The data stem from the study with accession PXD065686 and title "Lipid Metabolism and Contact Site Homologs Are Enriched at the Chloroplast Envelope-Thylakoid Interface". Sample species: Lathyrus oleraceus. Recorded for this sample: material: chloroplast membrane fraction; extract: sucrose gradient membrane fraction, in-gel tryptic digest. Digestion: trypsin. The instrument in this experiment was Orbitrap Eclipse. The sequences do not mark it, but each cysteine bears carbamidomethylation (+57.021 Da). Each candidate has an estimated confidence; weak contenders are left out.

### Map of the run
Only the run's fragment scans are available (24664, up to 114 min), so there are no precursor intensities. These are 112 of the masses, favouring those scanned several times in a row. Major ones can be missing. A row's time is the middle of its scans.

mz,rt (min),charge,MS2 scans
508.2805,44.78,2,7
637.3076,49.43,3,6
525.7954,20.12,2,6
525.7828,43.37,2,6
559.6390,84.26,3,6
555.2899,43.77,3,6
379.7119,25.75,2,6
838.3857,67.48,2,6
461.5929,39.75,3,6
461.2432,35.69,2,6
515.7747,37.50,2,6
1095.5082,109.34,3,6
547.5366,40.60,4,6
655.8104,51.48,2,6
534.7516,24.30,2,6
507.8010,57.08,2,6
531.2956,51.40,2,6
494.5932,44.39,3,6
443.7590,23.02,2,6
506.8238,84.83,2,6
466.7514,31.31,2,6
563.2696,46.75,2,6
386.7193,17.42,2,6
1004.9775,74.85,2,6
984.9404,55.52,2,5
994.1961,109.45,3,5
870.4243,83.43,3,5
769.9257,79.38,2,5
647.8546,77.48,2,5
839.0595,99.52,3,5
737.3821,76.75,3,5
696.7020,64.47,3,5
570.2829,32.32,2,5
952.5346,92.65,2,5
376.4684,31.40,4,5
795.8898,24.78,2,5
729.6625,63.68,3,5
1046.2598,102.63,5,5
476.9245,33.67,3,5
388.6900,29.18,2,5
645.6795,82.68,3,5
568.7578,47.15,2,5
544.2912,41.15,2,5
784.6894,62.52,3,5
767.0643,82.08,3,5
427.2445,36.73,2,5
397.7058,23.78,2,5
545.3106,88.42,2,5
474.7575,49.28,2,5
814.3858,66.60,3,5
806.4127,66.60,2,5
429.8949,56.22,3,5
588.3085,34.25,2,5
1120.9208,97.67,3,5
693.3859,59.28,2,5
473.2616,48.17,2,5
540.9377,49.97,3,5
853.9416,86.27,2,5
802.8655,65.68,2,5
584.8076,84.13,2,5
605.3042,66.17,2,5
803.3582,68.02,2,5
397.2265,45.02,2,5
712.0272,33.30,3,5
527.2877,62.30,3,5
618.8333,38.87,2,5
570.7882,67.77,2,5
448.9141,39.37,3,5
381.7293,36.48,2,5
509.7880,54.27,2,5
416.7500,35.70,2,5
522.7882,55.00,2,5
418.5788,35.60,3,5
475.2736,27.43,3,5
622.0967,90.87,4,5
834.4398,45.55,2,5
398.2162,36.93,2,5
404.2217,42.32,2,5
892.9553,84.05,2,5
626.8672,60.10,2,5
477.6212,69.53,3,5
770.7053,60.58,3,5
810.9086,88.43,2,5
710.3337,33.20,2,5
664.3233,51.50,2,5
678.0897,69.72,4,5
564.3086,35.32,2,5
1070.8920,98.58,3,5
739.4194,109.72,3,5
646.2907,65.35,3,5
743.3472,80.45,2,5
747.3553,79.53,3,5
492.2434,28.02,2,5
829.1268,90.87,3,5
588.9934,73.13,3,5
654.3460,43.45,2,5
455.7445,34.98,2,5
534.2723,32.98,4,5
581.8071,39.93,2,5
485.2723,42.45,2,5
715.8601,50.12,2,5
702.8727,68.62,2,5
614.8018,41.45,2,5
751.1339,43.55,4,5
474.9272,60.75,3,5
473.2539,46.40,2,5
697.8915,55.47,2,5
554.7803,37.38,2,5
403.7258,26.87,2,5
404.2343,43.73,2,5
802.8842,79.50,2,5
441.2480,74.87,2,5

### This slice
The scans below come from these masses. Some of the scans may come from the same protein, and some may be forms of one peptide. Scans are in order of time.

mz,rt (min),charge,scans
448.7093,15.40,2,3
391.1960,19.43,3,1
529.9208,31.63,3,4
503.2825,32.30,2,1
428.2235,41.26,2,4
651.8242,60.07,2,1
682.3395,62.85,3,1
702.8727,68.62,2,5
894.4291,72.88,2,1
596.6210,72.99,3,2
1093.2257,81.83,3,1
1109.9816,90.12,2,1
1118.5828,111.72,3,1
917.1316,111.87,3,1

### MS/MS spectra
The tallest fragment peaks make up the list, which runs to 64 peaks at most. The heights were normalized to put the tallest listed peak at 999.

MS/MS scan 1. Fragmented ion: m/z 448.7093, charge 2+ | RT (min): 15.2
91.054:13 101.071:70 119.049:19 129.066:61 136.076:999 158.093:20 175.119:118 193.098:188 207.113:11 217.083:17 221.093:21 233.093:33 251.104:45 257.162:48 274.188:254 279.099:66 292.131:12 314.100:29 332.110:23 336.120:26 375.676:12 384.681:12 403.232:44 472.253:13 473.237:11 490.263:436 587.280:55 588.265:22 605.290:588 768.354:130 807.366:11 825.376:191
Fragment matches: 101.071 (a2); 129.066 (b2); 136.076 (imm Y); 158.093 (y1-NH3); 175.119 (y1); 193.098 (int(GY-CO)); 217.083 (int(SE)); 221.093 (int(GY)); 251.104 (int(YD-CO)); 257.162 (y2-NH3); 274.188 (y2); 279.099 (int(YD)); 292.131 (b3); 314.100 (int(DSE-H2O)); 332.110 (int(DSE)); 336.120 (int(GYD)); 375.676 (y6-H2O(2+)); 384.681 (y6(2+)); 403.232 (y3); 472.253 (y4-H2O); 473.237 (y4-NH3); 490.263 (y4); 587.280 (y5-H2O); 588.265 (y5-NH3); 605.290 (y5); 768.354 (y6); 807.366 (y7-H2O); 825.376 (y7)
Peptide: AGYDSEVR
Conf.: 99%

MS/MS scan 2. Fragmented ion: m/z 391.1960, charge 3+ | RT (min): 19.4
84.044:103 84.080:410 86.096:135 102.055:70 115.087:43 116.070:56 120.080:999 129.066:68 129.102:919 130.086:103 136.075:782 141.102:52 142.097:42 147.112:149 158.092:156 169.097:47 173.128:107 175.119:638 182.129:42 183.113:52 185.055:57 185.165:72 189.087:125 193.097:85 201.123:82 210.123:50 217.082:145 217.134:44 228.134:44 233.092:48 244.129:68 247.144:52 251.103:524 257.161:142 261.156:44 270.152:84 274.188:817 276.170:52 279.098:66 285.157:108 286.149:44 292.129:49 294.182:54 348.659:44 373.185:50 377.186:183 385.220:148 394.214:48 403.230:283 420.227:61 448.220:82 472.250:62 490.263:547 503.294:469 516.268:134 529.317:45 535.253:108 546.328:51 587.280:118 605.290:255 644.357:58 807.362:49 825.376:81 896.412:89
Relative to scan 1, the neutral mass is about 275.16 Da heavier. The peaks in common include scan 1's y1, y2, y3, y4, y5 and y7.
Fragment matches: 84.044 (imm E-H2O); 84.080 (imm K-NH3); 102.055 (imm E); 120.080 (imm F); 129.066 (int(AG)); 136.075 (imm Y); 158.092 (y1-NH3); 175.119 (y1); 189.087 (int(SE-CO)); 217.082 (int(SE)); 251.103 (int(YD-CO)); 257.161 (y2-NH3); 274.188 (y2); 276.170 (b2); 279.098 (int(YD)); 292.129 (int(AGY)); 385.220 (y3-H2O); 403.230 (y3); 420.227 (int(KAGY)); 472.250 (y4-H2O); 490.263 (y4); 587.280 (y5-H2O); 605.290 (y5); 807.362 (y7-H2O); 825.376 (y7); 896.412 (y8)
Peptide: FKAGYDSEVR
Conf.: 99%

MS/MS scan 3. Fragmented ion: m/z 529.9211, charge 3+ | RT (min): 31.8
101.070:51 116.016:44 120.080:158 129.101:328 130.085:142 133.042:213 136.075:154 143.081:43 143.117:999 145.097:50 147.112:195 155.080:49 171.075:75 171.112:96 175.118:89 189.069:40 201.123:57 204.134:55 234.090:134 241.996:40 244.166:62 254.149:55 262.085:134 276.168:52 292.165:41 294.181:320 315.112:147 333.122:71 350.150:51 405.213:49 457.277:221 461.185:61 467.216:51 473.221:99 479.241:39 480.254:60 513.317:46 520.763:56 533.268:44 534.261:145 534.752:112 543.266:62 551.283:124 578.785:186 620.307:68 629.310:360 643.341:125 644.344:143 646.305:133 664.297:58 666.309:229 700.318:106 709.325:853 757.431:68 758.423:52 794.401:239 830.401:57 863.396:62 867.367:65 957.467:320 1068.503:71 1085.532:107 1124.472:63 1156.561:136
Fragment matches: 101.070 (imm Q); 120.080 (imm F); 129.101 (y1-H2O); 130.085 (y1-NH3); 133.042 (imm C(cam)); 136.075 (imm Y); 143.117 (a2); 147.112 (y1); 171.112 (b2); 234.090 (int(CT-CO)); 262.085 (int(CT)); 276.168 (y2-H2O); 292.165 (int(YK)); 294.181 (y2); 315.112 (int(CTA-H2O)); 333.122 (int(CTA)); 405.213 (y3-H2O); 473.221 (y11(3+)); 479.241 (y7(2+)); 533.268 (y4-H2O); 534.261 (y4-NH3); 534.752 (y8-NH3(2+)); 543.266 (y8(2+)); 551.283 (y4); 578.785 (y9(2+)); 620.307 (y10-H2O(2+)); 629.310 (y10(2+)); 666.309 (y5); 700.318 (y11-H2O(2+)); 709.325 (y11(2+)); 794.401 (y6); 957.467 (y7); 1068.503 (y8-NH3); 1085.532 (y8); 1156.561 (y9)
Peptide: GLCTAQYKDQEFK
Conf.: 99%

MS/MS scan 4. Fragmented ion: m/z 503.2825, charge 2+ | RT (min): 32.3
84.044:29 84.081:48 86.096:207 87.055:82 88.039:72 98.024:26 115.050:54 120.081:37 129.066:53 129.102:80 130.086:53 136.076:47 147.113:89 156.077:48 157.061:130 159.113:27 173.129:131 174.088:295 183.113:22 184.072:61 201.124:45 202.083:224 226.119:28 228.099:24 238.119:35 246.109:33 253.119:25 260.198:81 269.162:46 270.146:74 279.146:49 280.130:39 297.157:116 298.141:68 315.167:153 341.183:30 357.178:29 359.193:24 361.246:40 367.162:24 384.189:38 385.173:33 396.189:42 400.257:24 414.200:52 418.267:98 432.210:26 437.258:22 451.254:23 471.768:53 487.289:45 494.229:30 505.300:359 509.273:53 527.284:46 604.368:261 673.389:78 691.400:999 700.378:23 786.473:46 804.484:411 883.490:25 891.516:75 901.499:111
Fragment matches: 84.081 (imm K-NH3); 86.096 (imm L/I); 87.055 (a1); 129.102 (y1-H2O); 130.086 (y1-NH3); 147.113 (y1); 173.129 (int(SL-CO)); 174.088 (a2); 183.113 (int(SL-H2O)); 184.072 (b2-H2O); 201.124 (int(SL)); 202.083 (b2); 228.099 (int(SGT-H2O)); 246.109 (int(SGT)); 260.198 (y2); 297.157 (b3-H2O); 298.141 (b3-NH3); 315.167 (b3); 359.193 (int(SGTL)); 361.246 (y3); 384.189 (b4-H2O); 385.173 (b4-NH3); 400.257 (y4-H2O); 418.267 (y4); 437.258 (y9-H2O(2+)); 487.289 (y5-H2O); 505.300 (y5); 604.368 (y6); 673.389 (y7-H2O); 691.400 (y7); 786.473 (y8-H2O); 804.484 (y8); 891.516 (y9)
Peptide: NSLSVSGTLK
Conf.: 99%

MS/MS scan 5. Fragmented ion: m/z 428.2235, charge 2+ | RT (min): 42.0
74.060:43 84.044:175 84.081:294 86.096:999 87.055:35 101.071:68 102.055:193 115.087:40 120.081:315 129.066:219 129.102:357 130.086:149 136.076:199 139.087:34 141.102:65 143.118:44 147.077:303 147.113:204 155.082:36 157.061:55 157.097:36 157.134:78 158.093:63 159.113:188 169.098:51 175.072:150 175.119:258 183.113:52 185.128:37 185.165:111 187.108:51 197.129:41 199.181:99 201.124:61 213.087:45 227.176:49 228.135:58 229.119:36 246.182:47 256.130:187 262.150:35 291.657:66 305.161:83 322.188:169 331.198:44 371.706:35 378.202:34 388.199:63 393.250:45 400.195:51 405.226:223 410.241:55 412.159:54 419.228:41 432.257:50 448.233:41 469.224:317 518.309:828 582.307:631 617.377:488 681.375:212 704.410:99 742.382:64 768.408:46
Fragment matches: 86.096 (imm L/I); 120.081 (imm F); 147.077 (a2); 157.061 (b2-H2O); 158.093 (y1-NH3); 159.113 (int(SV-CO)); 169.098 (int(SV-H2O)); 175.072 (b2); 175.119 (y1); 187.108 (int(SV)); 256.130 (b3-H2O); 291.657 (y4(2+)); 305.161 (y2-NH3); 322.188 (y2); 405.226 (y3-CH4SO); 469.224 (y3); 518.309 (y4-CH4SO); 582.307 (y4); 617.377 (y5-CH4SO); 681.375 (y5); 704.410 (y6-CH4SO); 768.408 (y6)
Peptide: SSVLM(ox)FR
Conf.: 99%

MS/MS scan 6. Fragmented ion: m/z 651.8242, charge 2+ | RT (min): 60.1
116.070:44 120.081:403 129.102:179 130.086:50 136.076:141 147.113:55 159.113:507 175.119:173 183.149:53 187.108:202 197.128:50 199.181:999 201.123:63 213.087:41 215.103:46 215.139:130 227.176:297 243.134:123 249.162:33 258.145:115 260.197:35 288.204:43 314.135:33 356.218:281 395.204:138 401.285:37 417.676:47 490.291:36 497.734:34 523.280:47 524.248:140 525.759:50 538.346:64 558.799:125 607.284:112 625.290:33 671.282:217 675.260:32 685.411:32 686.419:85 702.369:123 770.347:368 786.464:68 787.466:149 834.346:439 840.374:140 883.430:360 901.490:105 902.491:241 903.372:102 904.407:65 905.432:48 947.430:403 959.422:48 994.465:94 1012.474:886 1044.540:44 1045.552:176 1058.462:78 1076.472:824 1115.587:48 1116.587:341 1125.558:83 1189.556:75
Fragment matches: 136.076 (imm Y); 175.119 (y1); 199.181 (a2); 227.176 (b2); 356.218 (b3); 395.204 (y3); 417.676 (y6(2+)); 524.248 (y4); 607.284 (y5-CH4SO); 671.282 (y5); 770.347 (y6-CH4SO); 834.346 (y6); 883.430 (y7-CH4SO); 947.430 (y7); 1012.474 (y8-CH4SO); 1058.462 (y8-H2O); 1076.472 (y8); 1125.558 (y9-CH4SO); 1189.556 (y9)
Peptide: IIELYM(ox)EGYR
Conf.: 99%

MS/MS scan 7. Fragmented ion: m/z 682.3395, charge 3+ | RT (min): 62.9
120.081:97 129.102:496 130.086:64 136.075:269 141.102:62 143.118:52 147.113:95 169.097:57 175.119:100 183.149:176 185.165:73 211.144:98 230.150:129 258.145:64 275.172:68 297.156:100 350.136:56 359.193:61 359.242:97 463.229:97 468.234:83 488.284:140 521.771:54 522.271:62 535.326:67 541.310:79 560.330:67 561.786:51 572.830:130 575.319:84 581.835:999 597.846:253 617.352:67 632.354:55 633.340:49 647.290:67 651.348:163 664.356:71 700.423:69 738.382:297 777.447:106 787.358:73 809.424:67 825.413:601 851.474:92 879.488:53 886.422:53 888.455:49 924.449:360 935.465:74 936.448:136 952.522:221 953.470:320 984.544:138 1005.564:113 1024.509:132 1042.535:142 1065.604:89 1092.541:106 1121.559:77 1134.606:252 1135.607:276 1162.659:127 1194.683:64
Fragment matches: 120.081 (imm F); 136.075 (imm Y); 175.119 (y1); 297.156 (int(PAQ)); 350.136 (int(YAD)); 359.242 (y3); 468.234 (y8-H2O(2+)); 488.284 (y4); 575.319 (b5); 633.340 (y5-H2O); 651.348 (y5); 738.382 (b6); 809.424 (b7); 825.413 (y7); 924.449 (b8); 935.465 (y8-H2O); 936.448 (y8-NH3); 953.470 (y8); 1024.509 (y9); 1092.541 (b10); 1121.559 (y10)
Peptide: FKGEIYADPAQSSYEALR
Conf.: 99%

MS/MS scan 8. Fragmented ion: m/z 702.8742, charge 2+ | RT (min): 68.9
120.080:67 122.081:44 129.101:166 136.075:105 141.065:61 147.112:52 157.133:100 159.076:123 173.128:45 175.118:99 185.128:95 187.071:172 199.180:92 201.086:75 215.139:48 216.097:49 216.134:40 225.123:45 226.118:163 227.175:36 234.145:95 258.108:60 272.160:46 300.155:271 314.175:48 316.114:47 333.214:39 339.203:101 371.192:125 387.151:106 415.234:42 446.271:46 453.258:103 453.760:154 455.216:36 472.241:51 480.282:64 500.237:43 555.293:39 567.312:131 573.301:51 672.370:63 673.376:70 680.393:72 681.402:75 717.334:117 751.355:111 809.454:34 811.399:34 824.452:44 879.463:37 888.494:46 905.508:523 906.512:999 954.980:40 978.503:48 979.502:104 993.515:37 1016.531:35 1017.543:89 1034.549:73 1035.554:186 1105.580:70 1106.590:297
Fragment matches: 120.080 (imm F); 129.101 (y1-H2O); 147.112 (y1); 159.076 (a2); 187.071 (b2); 216.134 (y2-H2O); 234.145 (y2); 272.160 (a3); 300.155 (b3); 333.214 (y3); 339.203 (int(PQI)); 371.192 (b4); 453.258 (y8(2+)); 472.241 (a5); 480.282 (y4); 500.237 (b5); 567.312 (y5); 573.301 (int(PQISF)); 672.370 (int(PQISFV)); 680.393 (y6); 905.508 (y8); 1016.531 (y9-H2O); 1034.549 (y9); 1105.580 (y10)
Peptide: GEIAEPQISFVSK
Conf.: 99%

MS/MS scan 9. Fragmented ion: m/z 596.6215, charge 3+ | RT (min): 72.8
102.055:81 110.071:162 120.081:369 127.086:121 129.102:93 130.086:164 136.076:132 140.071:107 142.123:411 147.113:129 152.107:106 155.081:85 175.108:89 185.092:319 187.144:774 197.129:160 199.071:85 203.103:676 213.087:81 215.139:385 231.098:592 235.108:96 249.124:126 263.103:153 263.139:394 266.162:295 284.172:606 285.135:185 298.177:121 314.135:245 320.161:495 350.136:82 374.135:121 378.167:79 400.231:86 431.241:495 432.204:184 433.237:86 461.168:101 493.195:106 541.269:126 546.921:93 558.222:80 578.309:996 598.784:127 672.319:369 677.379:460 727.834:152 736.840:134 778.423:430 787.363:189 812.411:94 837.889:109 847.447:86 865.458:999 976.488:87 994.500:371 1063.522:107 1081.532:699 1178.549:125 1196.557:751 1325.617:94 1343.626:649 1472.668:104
Fragment matches: 102.055 (imm E); 110.071 (imm H); 120.081 (imm F); 129.102 (y1-H2O); 130.086 (y1-NH3); 147.113 (y1); 175.108 (int(TT-CO)); 185.092 (int(TT-H2O)); 187.144 (a2); 197.129 (b2-H2O); 203.103 (int(TT)); 213.087 (int(TE-H2O)); 215.139 (b2); 231.098 (int(TE)); 235.108 (int(FD-CO)); 263.103 (int(FD)); 266.162 (y2-H2O); 284.172 (y2); 285.135 (int(FH)); 298.177 (b3-H2O); 350.136 (int(FDS)); 378.167 (int(TEF)); 431.241 (y3); 432.204 (int(FFH)); 433.237 (y7(2+)); 493.195 (int(TEFD)); 541.269 (y9(2+)); 578.309 (y4); 598.784 (y10(2+)); 672.319 (y11(2+)); 677.379 (y5); 727.834 (y12-H2O(2+)); 736.840 (y12(2+)); 778.423 (y6); 787.363 (y13(2+)); 837.889 (y14(2+)); 847.447 (y7-H2O); 865.458 (y7); 976.488 (y8-H2O); 994.500 (y8); 1063.522 (y9-H2O); 1081.532 (y9); 1178.549 (y10-H2O); 1196.557 (y10); 1325.617 (y11-H2O); 1343.626 (y11); 1472.668 (y12)
Peptide: ITTEFDSESTVFFHK
Conf.: 99%

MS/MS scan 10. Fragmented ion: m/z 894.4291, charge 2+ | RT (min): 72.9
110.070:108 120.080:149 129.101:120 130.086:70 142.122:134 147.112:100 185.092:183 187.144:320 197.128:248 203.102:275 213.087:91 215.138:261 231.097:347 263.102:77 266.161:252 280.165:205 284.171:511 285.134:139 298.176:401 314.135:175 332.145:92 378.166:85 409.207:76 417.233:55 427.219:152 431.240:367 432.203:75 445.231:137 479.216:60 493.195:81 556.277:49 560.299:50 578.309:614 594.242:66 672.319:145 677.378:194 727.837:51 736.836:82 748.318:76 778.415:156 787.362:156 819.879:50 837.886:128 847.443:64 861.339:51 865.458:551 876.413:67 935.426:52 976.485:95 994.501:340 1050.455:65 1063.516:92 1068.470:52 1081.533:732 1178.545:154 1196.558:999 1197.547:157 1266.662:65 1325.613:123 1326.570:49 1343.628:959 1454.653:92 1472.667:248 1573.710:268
The same neutral mass as scan 9, at another charge and at about the same time. Recurring here: that scan's y9, y10, y11, y11(2+), y12, y12(2+), y13(2+) and y14(2+).
Fragment matches: 110.070 (imm H); 120.080 (imm F); 129.101 (y1-H2O); 130.086 (y1-NH3); 147.112 (y1); 185.092 (int(TT-H2O)); 187.144 (a2); 197.128 (b2-H2O); 203.102 (int(TT)); 213.087 (int(TE-H2O)); 215.138 (b2); 231.097 (int(TE)); 263.102 (int(FD)); 266.161 (y2-H2O); 284.171 (y2); 285.134 (int(FH)); 298.176 (b3-H2O); 314.135 (int(TTE-H2O)); 332.145 (int(TTE)); 378.166 (int(TEF)); 417.233 (a4); 427.219 (b4-H2O); 431.240 (y3); 432.203 (int(FFH)); 445.231 (b4); 479.216 (int(TTEF)); 493.195 (int(TEFD)); 560.299 (y4-H2O); 578.309 (y4); 672.319 (y11(2+)); 677.378 (y5); 727.837 (y12-H2O(2+)); 736.836 (y12(2+)); 787.362 (y13(2+)); 837.886 (y14(2+)); 847.443 (y7-H2O); 865.458 (y7); 976.485 (y8-H2O); 994.501 (y8); 1063.516 (y9-H2O); 1081.533 (y9); 1178.545 (y10-H2O); 1196.558 (y10); 1325.613 (y11-H2O); 1343.628 (y11); 1454.653 (y12-H2O); 1472.667 (y12); 1573.710 (y13)
Peptide: ITTEFDSESTVFFHK
Conf.: 99%

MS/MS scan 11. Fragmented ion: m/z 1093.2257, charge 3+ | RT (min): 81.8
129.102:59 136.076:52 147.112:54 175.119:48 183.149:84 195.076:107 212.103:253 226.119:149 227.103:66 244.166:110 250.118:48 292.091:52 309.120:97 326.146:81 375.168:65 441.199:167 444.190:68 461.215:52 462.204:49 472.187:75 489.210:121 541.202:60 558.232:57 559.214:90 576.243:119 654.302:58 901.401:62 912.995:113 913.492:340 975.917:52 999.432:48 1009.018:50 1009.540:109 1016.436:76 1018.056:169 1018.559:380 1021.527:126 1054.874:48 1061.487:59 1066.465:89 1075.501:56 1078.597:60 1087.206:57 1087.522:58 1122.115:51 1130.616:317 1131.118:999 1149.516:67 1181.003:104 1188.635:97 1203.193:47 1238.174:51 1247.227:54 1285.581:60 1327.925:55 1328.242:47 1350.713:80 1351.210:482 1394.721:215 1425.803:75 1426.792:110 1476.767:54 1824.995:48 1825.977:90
Fragment matches: 129.102 (y1-H2O); 136.076 (imm Y); 147.112 (y1); 195.076 (b2-NH3); 212.103 (b2); 226.119 (int(PQ)); 227.103 (int(PE)); 244.166 (y2); 309.120 (b3-NH3); 326.146 (b3); 375.168 (int(PNY)); 441.199 (int(PEVD)); 461.215 (a4); 472.187 (b4-NH3); 489.210 (b4); 558.232 (b5-H2O); 559.214 (b5-NH3); 576.243 (b5); 901.401 (b8); 913.492 (y16(2+)); 1009.540 (y18-H2O(2+)); 1016.436 (b9); 1018.559 (y18(2+)); 1054.874 (y28(3+)); 1078.597 (y9); 1087.206 (parent-NH3(3+)); 1122.115 (y20-H2O(2+)); 1131.118 (y20(2+)); 1188.635 (y21(2+)); 1238.174 (y22(2+)); 1351.210 (y24(2+)); 1394.721 (y25(2+)); 1425.803 (y12); 1825.977 (y16)
Peptide: NPNYSPEVDPQPLPSTN(deam)PIHSRPIFSFPK as its M+1 isotope
Conf.: 45%
Competing matches: NPNYSPEVDPQ(deam)PLPSTNPIHSRPIFSFPK as its M+1 isotope (confidence 25%); NPNYSPEVDPQPLPSTNPIHSRPIFSFPK as its M+2 isotope (confidence 20%)
A deamidated peptide is hard to tell from a heavier isotope of the unmodified one.

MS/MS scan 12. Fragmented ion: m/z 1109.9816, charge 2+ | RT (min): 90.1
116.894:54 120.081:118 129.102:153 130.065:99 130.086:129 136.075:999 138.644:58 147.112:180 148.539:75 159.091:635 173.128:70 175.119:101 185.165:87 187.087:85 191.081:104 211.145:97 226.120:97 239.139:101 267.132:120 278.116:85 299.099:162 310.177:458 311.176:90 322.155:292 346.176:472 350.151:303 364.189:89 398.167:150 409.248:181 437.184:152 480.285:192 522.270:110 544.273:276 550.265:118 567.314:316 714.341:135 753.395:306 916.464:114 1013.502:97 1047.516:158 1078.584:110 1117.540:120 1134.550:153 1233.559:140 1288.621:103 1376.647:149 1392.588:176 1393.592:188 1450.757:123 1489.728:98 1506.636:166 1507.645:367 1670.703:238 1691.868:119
Fragment matches: 129.102 (y1-H2O); 130.086 (y1-NH3); 136.075 (imm Y); 147.112 (y1); 159.091 (imm W); 173.128 (a2); 278.116 (int(YN)); 310.177 (y2); 322.155 (int(YW-CO)); 346.176 (b3-H2O); 350.151 (int(YW)); 364.189 (b3); 409.248 (y3); 437.184 (int(SYW)); 480.285 (y4); 522.270 (a4); 550.265 (b4); 567.314 (y5); 753.395 (y6); 916.464 (y7); 1117.540 (y9); 1392.588 (y11); 1393.592 (y11 isotope); 1506.636 (y12)
Peptide: LSYWYNCDSNYWSAVYK
Conf.: 99%

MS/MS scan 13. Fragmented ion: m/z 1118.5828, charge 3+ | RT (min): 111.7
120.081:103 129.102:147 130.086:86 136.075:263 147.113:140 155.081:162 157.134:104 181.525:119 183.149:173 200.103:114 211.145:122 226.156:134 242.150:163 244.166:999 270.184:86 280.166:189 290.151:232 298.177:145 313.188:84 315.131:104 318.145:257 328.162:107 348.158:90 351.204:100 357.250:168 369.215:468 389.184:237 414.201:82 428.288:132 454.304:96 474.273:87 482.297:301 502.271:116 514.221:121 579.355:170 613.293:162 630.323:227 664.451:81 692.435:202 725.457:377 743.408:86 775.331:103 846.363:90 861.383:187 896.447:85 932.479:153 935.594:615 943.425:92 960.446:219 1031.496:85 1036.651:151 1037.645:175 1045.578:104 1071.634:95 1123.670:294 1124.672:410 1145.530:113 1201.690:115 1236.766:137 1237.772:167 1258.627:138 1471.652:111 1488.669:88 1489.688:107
Fragment matches: 129.102 (y1-H2O); 130.086 (y1-NH3); 136.075 (imm Y); 147.113 (y1); 155.081 (int(PG)); 183.149 (int(PL-CO)); 200.103 (b2); 211.145 (int(PL)); 226.156 (y2-H2O); 242.150 (int(LQ)); 244.166 (y2); 280.166 (int(LPS-H2O)); 298.177 (int(LPS)); 313.188 (int(ALQ)); 315.131 (int(QGE)); 318.145 (int(PGY)); 328.162 (b3); 348.158 (int(VTM(ox))); 357.250 (y3); 369.215 (int(PSIA)); 389.184 (int(PGYA)); 414.201 (int(QGEV)); 428.288 (y4); 482.297 (int(PSIAL)); 502.271 (int(PGYAL)); 514.221 (b5); 579.355 (int(PLPSIA)); 613.293 (b6); 630.323 (int(PGYALQ)); 725.457 (y7); 861.383 (b8); 896.447 (b9-CH4SO); 935.594 (y9); 943.425 (b9-NH3); 960.446 (b9); 1031.496 (b10); 1036.651 (y10); 1123.670 (y11); 1124.672 (y11 isotope); 1145.530 (b11); 1236.766 (y12); 1237.772 (y12 isotope); 1258.627 (b12); 1471.652 (b14-NH3); 1488.669 (b14)
Peptide: AQQGEVTM(ox)VANLDDPGYALQLSTPLPSIALPK
Conf.: 99%

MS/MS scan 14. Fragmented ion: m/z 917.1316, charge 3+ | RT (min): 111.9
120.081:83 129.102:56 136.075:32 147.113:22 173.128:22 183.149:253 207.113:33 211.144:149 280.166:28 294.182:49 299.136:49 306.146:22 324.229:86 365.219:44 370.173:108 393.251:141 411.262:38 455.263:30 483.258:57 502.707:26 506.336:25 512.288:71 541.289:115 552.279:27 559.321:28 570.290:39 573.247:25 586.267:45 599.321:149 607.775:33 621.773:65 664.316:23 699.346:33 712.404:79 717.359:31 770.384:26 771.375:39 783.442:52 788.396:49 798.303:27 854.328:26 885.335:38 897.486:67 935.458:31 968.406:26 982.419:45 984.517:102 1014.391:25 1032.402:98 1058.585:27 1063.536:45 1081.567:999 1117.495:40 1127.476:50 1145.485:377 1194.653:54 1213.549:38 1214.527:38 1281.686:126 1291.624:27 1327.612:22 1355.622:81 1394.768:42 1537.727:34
Fragment matches: 120.081 (imm F); 129.102 (y1-H2O); 136.075 (imm Y); 147.113 (y1); 183.149 (int(LP-CO)); 211.144 (int(LP)); 294.182 (y2); 299.136 (int(PSN)); 306.146 (int(SFA)); 324.229 (int(LPI)); 365.219 (y3); 370.173 (int(PSNA)); 411.262 (int(PILS)); 483.258 (int(PSNAL)); 512.288 (y4); 541.289 (y10(2+)); 570.290 (int(PSNALS)); 573.247 (b9(2+)); 599.321 (y5); 621.773 (b10(2+)); 712.404 (y6); 783.442 (y7); 798.303 (b6); 885.335 (b7); 897.486 (y8); 968.406 (b8-CH4SO); 984.517 (y9); 1014.391 (b8-H2O); 1032.402 (b8); 1081.567 (y10); 1117.495 (a9); 1127.476 (b9-H2O); 1145.485 (b9); 1194.653 (y11); 1281.686 (y12); 1291.624 (b11-CH4SO); 1355.622 (b11); 1394.768 (y13); 1537.727 (b13-H2O)
Peptide: YKDDEM(ox)SFLPILSLPSNALSFAFK
Conf.: 99%

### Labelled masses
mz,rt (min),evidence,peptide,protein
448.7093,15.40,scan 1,AGYDSEVR,OEP37
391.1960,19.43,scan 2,FKAGYDSEVR,OEP37
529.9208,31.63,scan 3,GLCTAQYKDQEFK,OEP37
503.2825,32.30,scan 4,NSLSVSGTLK,OEP37
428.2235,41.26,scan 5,SSVLM(ox)FR,OEP37
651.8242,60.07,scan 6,IIELYM(ox)EGYR,"Thioredoxin-like protein AAED1, chloroplastic (A0A9D4XWK8)"
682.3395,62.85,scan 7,FKGEIYADPAQSSYEALR,"Thioredoxin-like protein AAED1, chloroplastic (A0A9D4XWK8)"
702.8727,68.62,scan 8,GEIAEPQISFVSK,OEP37
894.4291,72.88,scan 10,ITTEFDSESTVFFHK,OEP37
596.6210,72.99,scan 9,ITTEFDSESTVFFHK,OEP37
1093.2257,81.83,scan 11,NPNYSPEVDPQPLPSTN(deam)PIHSRPIFSFPK as its M+1 isotope (uncertain),OEP37
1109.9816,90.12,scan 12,LSYWYNCDSNYWSAVYK,OEP37
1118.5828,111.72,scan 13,AQQGEVTM(ox)VANLDDPGYALQLSTPLPSIALPK,OEP37
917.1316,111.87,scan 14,YKDDEM(ox)SFLPILSLPSNALSFAFK,OEP37

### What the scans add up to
- Scans 1, 2, 3, 4, 5, 8, 9, 10, 11, 12, 13 and 14: 11 peptides of Outer envelope pore protein 37, chloroplastic (OEP37, Q4LDF9). These scans cover residues 7-35, 41-55, 77-89, 124-155, 181-190, 196-208, 213-236, 245-261, 270-279 and 316-322 of its 329 residues.
- Scans 6 and 7: 2 peptides of Thioredoxin-like protein AAED1, chloroplastic (KIW84_031727, A0A9D4XWK8). These scans cover residues 160-177 and 194-203 of its 259 residues.